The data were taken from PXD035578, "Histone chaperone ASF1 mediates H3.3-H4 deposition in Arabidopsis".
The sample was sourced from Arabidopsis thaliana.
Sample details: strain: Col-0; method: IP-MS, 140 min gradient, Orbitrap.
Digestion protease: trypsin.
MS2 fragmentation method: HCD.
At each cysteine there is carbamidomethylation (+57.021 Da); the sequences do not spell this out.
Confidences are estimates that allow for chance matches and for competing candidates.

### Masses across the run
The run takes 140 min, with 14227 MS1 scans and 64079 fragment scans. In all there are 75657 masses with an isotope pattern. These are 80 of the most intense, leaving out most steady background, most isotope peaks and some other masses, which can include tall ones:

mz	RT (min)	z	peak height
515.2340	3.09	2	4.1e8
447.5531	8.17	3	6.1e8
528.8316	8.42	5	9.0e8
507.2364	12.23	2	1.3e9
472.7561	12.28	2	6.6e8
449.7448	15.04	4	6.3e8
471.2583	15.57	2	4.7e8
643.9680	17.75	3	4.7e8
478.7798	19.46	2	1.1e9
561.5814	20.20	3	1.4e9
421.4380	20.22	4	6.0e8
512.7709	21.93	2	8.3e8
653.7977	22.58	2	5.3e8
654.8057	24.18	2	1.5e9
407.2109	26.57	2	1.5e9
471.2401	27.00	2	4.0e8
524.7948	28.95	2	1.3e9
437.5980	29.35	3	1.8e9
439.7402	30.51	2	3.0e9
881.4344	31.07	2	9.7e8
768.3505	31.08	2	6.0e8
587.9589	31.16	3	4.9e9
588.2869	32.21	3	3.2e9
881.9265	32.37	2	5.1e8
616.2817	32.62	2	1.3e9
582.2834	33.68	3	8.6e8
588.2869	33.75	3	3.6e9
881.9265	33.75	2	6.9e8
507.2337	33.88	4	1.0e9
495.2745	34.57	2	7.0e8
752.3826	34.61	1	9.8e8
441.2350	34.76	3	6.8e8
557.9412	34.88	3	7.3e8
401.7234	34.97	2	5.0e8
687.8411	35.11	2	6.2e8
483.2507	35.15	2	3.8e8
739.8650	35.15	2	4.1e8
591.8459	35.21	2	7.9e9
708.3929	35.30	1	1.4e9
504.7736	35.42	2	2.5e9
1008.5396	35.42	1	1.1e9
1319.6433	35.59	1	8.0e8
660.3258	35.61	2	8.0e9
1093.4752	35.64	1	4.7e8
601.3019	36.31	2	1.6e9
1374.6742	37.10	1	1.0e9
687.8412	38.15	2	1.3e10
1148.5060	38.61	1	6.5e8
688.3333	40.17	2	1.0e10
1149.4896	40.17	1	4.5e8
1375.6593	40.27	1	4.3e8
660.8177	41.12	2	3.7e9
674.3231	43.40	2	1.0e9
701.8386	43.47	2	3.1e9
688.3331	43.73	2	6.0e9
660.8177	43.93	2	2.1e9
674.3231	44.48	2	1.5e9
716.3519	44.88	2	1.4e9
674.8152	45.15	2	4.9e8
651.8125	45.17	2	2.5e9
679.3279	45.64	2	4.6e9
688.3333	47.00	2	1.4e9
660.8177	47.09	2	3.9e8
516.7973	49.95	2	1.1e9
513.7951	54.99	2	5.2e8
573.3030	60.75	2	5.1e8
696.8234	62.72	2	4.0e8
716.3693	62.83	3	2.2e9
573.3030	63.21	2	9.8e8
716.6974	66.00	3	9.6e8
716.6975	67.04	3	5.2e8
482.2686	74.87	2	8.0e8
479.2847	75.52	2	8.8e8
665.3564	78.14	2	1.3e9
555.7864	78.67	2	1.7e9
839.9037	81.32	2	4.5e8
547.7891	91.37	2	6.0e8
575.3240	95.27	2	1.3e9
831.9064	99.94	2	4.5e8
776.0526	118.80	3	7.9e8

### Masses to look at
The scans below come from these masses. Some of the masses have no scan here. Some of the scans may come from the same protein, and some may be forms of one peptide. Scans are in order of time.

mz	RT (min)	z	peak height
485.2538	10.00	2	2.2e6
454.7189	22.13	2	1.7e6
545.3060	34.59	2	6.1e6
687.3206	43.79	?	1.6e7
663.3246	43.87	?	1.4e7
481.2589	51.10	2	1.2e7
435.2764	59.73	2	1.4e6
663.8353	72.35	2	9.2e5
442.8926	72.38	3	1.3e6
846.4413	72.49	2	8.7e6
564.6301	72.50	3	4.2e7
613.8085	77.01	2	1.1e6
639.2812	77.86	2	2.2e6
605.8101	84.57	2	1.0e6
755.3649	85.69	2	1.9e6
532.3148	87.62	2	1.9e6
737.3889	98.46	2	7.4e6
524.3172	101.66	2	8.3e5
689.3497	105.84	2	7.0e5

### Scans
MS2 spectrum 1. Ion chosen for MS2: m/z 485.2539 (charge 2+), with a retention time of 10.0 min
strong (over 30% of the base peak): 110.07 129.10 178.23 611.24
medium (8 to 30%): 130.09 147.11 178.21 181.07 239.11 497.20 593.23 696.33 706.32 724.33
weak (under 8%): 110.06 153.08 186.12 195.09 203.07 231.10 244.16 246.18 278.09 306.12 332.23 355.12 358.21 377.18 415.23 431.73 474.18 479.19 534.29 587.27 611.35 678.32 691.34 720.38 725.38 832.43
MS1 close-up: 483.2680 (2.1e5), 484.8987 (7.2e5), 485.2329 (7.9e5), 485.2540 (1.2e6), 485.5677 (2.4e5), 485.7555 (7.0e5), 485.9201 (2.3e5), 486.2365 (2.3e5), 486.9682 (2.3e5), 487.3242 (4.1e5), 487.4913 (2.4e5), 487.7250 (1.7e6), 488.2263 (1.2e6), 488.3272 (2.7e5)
Peptide: HTEENLVK, 99%
Fragment ions:
147.11,y1
246.18,y2
832.43,y7
239.11,b2
497.20,b4
611.24,b5
306.12,b5^2
724.33,b6
129.10,y1-18
130.09,y1-17
479.19,b4-18
593.23,b5-18
706.32,b6-18
696.33,a6
231.10,internal TE
474.18,internal TEEN
110.07,H immonium

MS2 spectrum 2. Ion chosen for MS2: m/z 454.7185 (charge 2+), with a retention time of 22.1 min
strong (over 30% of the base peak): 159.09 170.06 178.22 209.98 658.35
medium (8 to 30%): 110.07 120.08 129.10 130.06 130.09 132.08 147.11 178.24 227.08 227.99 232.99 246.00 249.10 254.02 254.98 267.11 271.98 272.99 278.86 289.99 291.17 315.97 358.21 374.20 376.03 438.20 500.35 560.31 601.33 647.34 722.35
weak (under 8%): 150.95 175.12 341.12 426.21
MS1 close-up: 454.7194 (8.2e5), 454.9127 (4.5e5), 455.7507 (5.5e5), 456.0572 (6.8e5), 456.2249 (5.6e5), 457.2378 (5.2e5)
Peptide: WGGGIM(+15.99)GSK, 90%
Fragment ions:
147.11,y1
291.17,y3
438.20,y4
722.35,y8
129.10,y1-18
130.09,y1-17
374.20,y4-64
601.33,y7-64
658.35,y8-64
159.09,W immonium

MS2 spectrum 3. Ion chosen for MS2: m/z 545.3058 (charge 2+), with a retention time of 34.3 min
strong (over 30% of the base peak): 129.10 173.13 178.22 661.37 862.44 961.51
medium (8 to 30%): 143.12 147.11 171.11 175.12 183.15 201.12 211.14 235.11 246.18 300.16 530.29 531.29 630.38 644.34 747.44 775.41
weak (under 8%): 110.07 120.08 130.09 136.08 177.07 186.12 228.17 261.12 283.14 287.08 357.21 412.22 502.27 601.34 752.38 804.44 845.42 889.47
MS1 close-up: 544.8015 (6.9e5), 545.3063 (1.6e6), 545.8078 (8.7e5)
Peptide: KVSNPLFER, 99%
Fragment ions:
175.12,y1
661.37,y5
775.41,y6
862.44,y7
961.51,y8
228.17,b2
644.34,y5-17
845.42,y7-17
211.14,b2-17
412.22,b4-17
120.08,F immonium

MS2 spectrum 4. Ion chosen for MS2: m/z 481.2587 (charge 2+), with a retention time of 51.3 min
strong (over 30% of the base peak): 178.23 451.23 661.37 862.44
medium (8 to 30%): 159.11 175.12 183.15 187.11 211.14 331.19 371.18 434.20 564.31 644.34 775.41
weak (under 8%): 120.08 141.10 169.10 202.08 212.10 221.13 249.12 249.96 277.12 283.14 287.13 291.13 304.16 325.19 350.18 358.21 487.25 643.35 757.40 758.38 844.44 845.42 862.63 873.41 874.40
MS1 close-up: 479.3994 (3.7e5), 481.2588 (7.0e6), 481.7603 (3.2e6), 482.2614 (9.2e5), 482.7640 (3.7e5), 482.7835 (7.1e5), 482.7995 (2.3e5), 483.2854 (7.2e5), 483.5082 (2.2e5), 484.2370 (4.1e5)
Relative to scan 3, the neutral mass is about 128.09 Da lighter. Recurring here: that scan's y1, y5, y6 and y7.
Peptide: VSNPLFER, 99%
Fragment ions:
175.12,y1
304.16,y2
451.23,y3
564.31,y4
661.37,y5
331.19,y5^2
775.41,y6
862.44,y7
187.11,b2
287.13,y2-17
434.20,y3-17
643.35,y5-18
644.34,y5-17
757.40,y6-18
758.38,y6-17
844.44,y7-18
845.42,y7-17
169.10,b2-18
283.14,b3-18
159.11,a2
183.15,internal PL-28
202.08,internal SN
211.14,internal PL
212.10,internal NP
249.12,internal FE-28
277.12,internal FE
325.19,internal NPL
358.21,internal PLF
487.25,internal PLFE
120.08,F immonium

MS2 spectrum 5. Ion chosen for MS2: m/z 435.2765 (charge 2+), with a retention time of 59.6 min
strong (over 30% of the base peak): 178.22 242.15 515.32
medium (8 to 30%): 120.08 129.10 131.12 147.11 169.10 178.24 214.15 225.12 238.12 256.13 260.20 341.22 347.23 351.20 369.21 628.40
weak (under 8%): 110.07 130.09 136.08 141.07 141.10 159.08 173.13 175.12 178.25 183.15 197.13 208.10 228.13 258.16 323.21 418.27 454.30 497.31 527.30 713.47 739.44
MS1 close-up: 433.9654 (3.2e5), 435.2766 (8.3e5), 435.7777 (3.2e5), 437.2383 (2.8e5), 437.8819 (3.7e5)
Peptide: IQIPASLK, 99%
Fragment ions:
147.11,y1
260.20,y2
347.23,y3
418.27,y4
515.32,y5
258.16,y5^2
628.40,y6
242.15,b2
129.10,y1-18
130.09,y1-17
497.31,y5-18
739.44,y7-17
225.12,b2-17
214.15,a2
238.12,internal PAS-18
256.13,internal PAS
369.21,internal IPAS

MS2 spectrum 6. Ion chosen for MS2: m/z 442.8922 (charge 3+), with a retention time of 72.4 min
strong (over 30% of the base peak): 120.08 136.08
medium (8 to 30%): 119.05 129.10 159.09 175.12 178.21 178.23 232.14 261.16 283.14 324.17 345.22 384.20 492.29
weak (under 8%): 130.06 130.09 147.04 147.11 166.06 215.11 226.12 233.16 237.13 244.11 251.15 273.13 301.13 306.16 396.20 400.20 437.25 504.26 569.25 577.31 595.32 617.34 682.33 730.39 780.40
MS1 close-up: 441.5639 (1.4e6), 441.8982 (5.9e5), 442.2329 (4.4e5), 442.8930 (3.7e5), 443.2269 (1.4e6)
Peptide: YFVHYLGWNK, 99%
Fragment ions:
147.11,y1
261.16,y2
504.26,y4
617.34,y5
780.40,y6
129.10,y1-18
130.09,y1-17
283.14,a2
237.13,internal VH
244.11,internal GW
273.13,internal HY-28
301.13,internal HY
384.20,internal FVH
400.20,internal VHY
120.08,F immonium
136.08,Y immonium
159.09,W immonium

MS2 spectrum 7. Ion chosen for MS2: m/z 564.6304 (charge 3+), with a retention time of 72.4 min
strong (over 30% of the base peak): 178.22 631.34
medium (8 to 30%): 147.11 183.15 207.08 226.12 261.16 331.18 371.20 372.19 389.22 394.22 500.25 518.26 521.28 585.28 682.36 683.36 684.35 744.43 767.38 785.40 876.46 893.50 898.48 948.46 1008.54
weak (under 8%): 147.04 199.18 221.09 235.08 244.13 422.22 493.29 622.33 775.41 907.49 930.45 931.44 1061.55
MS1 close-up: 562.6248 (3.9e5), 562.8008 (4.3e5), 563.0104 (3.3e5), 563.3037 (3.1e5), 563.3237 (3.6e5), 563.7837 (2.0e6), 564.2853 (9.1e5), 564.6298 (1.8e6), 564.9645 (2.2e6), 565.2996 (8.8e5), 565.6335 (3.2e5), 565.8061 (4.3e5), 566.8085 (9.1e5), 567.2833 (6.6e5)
Peptide: YGLNHVTYLIEQNK, 99%
Fragment ions:
147.11,y1
261.16,y2
389.22,y3
518.26,y4
631.34,y5
744.43,y6
907.49,y7
1008.54,y8
221.09,b2
585.28,b5
684.35,b6
785.40,b7
948.46,b8
1061.55,b9
244.13,y2-17
371.20,y3-18
372.19,y3-17
500.25,y4-18
767.38,b7-18
930.45,b8-18
931.44,b8-17
422.22,internal GLNH

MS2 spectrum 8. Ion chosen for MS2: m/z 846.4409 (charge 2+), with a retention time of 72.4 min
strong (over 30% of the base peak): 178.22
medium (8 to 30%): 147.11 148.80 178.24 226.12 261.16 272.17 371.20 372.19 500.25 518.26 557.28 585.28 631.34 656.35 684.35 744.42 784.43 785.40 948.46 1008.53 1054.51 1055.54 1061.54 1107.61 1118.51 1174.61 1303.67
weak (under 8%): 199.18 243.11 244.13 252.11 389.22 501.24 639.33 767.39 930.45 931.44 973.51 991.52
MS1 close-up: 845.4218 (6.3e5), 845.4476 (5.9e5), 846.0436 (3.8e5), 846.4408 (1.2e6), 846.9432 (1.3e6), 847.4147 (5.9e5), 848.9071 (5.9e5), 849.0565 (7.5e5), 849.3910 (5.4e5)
The same neutral mass as scan 7, in a different charge state and at about the same time. Shared peaks include scan 7's b9, y1, y2, y3, y4, y5, y6 and y8.
Peptide: YGLNHVTYLIEQNK, 99%
Fragment ions:
147.11,y1
261.16,y2
389.22,y3
518.26,y4
631.34,y5
744.42,y6
1008.53,y8
1107.61,y9
585.28,b5
684.35,b6
785.40,b7
948.46,b8
1061.54,b9
1174.61,b10
1303.67,b11
244.13,y2-17
371.20,y3-18
372.19,y3-17
500.25,y4-18
991.52,y8-17
767.39,b7-18
930.45,b8-18
931.44,b8-17
557.28,a5
656.35,a6
243.11,internal QN
252.11,internal NH
501.24,internal HVTY

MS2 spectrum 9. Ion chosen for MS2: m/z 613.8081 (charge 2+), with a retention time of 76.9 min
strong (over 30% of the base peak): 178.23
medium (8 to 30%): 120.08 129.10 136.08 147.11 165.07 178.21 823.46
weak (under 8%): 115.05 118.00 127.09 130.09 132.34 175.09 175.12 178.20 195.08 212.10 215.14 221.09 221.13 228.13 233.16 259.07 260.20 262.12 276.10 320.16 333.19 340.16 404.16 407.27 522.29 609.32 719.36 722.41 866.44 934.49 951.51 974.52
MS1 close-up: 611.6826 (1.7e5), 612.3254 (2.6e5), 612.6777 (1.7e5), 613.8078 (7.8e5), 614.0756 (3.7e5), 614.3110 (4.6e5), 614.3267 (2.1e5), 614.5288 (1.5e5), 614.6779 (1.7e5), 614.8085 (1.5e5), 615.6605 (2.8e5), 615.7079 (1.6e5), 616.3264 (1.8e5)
Peptide: M(+15.99)QQTLSDFLK, 99%
Fragment ions:
147.11,y1
260.20,y2
407.27,y3
522.29,y4
609.32,y5
722.41,y6
823.46,y7
951.51,y8
276.10,b2
404.16,b3
129.10,y1-18
130.09,y1-17
934.49,y8-17
212.10,b2-64
259.07,b2-17
340.16,b3-64
120.08,F immonium

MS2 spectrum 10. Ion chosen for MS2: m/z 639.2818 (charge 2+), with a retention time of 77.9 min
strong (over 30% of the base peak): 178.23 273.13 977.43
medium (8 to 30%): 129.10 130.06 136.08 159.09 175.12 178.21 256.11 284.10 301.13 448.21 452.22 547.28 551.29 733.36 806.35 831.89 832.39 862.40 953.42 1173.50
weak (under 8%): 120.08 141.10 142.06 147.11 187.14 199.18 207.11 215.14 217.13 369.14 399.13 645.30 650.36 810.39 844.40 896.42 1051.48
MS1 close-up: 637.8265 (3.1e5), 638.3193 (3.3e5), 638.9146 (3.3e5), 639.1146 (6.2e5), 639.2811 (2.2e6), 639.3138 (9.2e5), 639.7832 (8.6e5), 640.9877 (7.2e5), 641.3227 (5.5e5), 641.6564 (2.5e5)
Peptide: NWDEWVSADR, 99%
Fragment ions:
175.12,y1
448.21,y4
547.28,y5
733.36,y6
862.40,y7
977.43,y8
301.13,b2
284.10,b2-17
399.13,b3-17
273.13,a2
159.09,W immonium

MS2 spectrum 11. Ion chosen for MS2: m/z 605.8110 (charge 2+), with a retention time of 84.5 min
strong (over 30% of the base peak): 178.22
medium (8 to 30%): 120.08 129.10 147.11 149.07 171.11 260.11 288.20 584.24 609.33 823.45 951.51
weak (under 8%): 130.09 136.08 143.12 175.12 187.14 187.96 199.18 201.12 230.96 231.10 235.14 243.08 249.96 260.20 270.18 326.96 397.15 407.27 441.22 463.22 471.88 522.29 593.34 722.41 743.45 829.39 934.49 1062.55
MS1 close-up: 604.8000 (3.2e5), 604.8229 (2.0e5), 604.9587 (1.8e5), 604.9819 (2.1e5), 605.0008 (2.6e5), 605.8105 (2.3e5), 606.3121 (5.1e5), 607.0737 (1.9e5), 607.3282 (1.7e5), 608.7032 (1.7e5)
Against scan 9, this peptide measures about 15.99 Da lighter. Recurring here: scan 9's y1, y2, y3, y4, y5, y6, y7 and y8. Shifted by that mass: scan 9's b2 to 260.11.
Peptide: MQQTLSDFLK, 99%
Fragment ions:
147.11,y1
260.20,y2
407.27,y3
522.29,y4
609.33,y5
722.41,y6
823.45,y7
951.51,y8
260.11,b2
129.10,y1-18
130.09,y1-17
934.49,y8-17
1062.55,y9-17
243.08,b2-17
463.22,internal LSDF
120.08,F immonium

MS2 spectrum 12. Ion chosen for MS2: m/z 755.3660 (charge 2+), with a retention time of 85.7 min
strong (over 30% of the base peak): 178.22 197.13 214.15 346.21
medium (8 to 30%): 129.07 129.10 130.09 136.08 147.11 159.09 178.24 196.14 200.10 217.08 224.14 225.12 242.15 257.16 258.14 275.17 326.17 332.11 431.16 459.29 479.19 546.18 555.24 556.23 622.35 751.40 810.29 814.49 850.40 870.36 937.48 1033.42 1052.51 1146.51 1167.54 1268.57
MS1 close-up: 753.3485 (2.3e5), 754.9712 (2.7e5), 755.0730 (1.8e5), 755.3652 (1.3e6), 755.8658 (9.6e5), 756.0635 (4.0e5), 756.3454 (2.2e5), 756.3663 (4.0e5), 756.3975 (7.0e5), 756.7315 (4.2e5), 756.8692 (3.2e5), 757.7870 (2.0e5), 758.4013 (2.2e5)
Peptide: QLTDDWEYIAQK, 99%
Fragment ions:
147.11,y1
275.17,y2
346.21,y3
459.29,y4
622.35,y5
751.40,y6
937.48,y7
1052.51,y8
1268.57,y10
242.15,b2
129.10,y1-18
130.09,y1-17
257.16,y2-18
258.14,y2-17
224.14,b2-18
225.12,b2-17
326.17,b3-17
555.24,b5-18
556.23,b5-17
870.36,b7-18
1033.42,b8-18
1146.51,b9-18
214.15,a2
200.10,internal AQ
217.08,internal TD
332.11,internal TDD
431.16,internal DWE
479.19,internal WEY
546.18,internal DDWE
136.08,Y immonium
159.09,W immonium

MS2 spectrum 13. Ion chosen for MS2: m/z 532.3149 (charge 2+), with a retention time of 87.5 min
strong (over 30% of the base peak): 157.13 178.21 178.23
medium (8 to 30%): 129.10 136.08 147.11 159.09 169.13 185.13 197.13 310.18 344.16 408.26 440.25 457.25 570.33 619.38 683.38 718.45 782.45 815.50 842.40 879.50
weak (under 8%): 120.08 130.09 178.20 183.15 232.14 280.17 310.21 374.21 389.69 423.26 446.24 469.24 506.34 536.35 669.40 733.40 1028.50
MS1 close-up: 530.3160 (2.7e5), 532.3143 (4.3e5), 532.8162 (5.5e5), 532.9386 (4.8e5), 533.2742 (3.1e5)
Peptide: ALPVM(+15.99)LLYK, 99%
Fragment ions:
147.11,y1
310.18,y2
423.26,y3
536.35,y4
683.38,y5
782.45,y6
879.50,y7
440.25,y7^2
185.13,b2
129.10,y1-18
130.09,y1-17
619.38,y5-64
718.45,y6-64
815.50,y7-64
408.26,y7-64^2
157.13,a2
310.21,internal LPV
344.16,internal PVM(+15.99)
374.21,internal M(+15.99)LL
457.25,internal LPVM(+15.99)
570.33,internal PVM(+15.99)LL
733.40,internal PVM(+15.99)LLY
136.08,Y immonium

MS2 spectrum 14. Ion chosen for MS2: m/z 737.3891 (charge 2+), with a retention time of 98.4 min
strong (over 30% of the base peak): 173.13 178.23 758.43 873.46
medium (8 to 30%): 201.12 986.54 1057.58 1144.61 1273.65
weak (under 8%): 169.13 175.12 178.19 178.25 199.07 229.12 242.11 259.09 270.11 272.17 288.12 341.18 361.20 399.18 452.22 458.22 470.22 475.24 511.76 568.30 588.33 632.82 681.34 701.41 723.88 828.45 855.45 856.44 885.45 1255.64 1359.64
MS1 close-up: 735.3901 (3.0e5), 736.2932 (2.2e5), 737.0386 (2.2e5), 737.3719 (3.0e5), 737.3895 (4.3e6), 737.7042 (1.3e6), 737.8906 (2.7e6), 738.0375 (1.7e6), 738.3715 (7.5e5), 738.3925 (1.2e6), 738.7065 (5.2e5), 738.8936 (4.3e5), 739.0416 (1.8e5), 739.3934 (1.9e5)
Peptide: unknown

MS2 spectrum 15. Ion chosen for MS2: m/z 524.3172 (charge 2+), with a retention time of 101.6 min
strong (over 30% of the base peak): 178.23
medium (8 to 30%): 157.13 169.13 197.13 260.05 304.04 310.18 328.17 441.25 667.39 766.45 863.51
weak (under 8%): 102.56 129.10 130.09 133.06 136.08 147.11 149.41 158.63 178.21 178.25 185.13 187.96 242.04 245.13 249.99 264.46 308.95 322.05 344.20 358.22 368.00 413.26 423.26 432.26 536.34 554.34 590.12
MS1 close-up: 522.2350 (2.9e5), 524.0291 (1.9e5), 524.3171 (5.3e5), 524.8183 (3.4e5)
Compared with scan 13, this peptide measures about 16.00 Da lighter. The peaks in common include scan 13's b2, y1, y2, y3 and y4. Shifted by that mass, divided by the ion's charge: that scan's y5 to 667.39, y6 to 766.45, y7 to 863.51, y7^2 to 432.26.
Peptide: ALPVMLLYK, 99%
Fragment ions:
147.11,y1
310.18,y2
423.26,y3
536.34,y4
667.39,y5
766.45,y6
863.51,y7
432.26,y7^2
185.13,b2
129.10,y1-18
130.09,y1-17
157.13,a2
328.17,internal PVM
344.20,internal VML
358.22,internal MLL
441.25,internal LPVM
554.34,internal PVMLL
136.08,Y immonium

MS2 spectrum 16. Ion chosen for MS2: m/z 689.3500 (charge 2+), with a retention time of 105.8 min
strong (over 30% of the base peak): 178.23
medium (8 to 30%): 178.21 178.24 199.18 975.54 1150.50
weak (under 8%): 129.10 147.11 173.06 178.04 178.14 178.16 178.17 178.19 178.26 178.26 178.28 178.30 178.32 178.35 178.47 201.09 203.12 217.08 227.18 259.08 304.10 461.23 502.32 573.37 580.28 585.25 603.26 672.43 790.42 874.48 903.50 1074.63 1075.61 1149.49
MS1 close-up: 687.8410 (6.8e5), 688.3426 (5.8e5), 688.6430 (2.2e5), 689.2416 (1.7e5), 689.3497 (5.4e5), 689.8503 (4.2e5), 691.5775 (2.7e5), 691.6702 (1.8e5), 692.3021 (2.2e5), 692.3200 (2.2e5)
Peptide: DGMVTDSVAEILK, 90%
Fragment ions:
147.11,y1
502.32,y4
573.37,y5
672.43,y6
874.48,y8
975.54,y9
1074.63,y10
173.06,b2
304.10,b3
129.10,y1-18

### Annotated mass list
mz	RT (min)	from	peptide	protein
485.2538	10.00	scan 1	HTEENLVK	MRG1
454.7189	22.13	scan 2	WGGGIM(+15.99)GSK	RPL7AA (or a close relative)
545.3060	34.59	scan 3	KVSNPLFER	RPL7AA
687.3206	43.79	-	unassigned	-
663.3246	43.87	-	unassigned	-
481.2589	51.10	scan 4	VSNPLFER	RPL7AA
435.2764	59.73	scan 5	IQIPASLK	MRG1
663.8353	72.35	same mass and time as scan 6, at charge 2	YFVHYLGWNK	MRG1 (or a close relative)
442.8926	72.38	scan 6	YFVHYLGWNK	MRG1 (or a close relative)
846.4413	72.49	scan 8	YGLNHVTYLIEQNK	RPL7AA (or a close relative)
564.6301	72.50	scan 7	YGLNHVTYLIEQNK	RPL7AA (or a close relative)
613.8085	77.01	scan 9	M(+15.99)QQTLSDFLK	MRG1
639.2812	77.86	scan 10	NWDEWVSADR	MRG1
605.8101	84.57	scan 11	MQQTLSDFLK	MRG1
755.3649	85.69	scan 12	QLTDDWEYIAQK	MRG1
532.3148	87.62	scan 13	ALPVM(+15.99)LLYK	MRG1
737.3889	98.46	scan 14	unassigned	-
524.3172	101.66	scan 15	ALPVMLLYK	MRG1
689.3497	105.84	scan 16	DGMVTDSVAEILK	MRG1

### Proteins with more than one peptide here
- Scans 1, 5, 6, 9, 10, 11, 12, 13, 15 and 16: 8 peptides of Protein MRG1 (MRG1, Q94C32). These scans cover residues 60-79, 83-90, 156-163, 165-176, 203-215, 224-232 and 281-290 of its 320 residues. 1 of the peptides could also come from a close relative.
- Scans 2, 3, 4, 7 and 8: 4 peptides of Large ribosomal subunit protein eL8z (RPL7AA, P49692). These scans cover residues 18-26, 129-142 and 228-236 of its 257 residues. 2 of the peptides could also come from a close relative.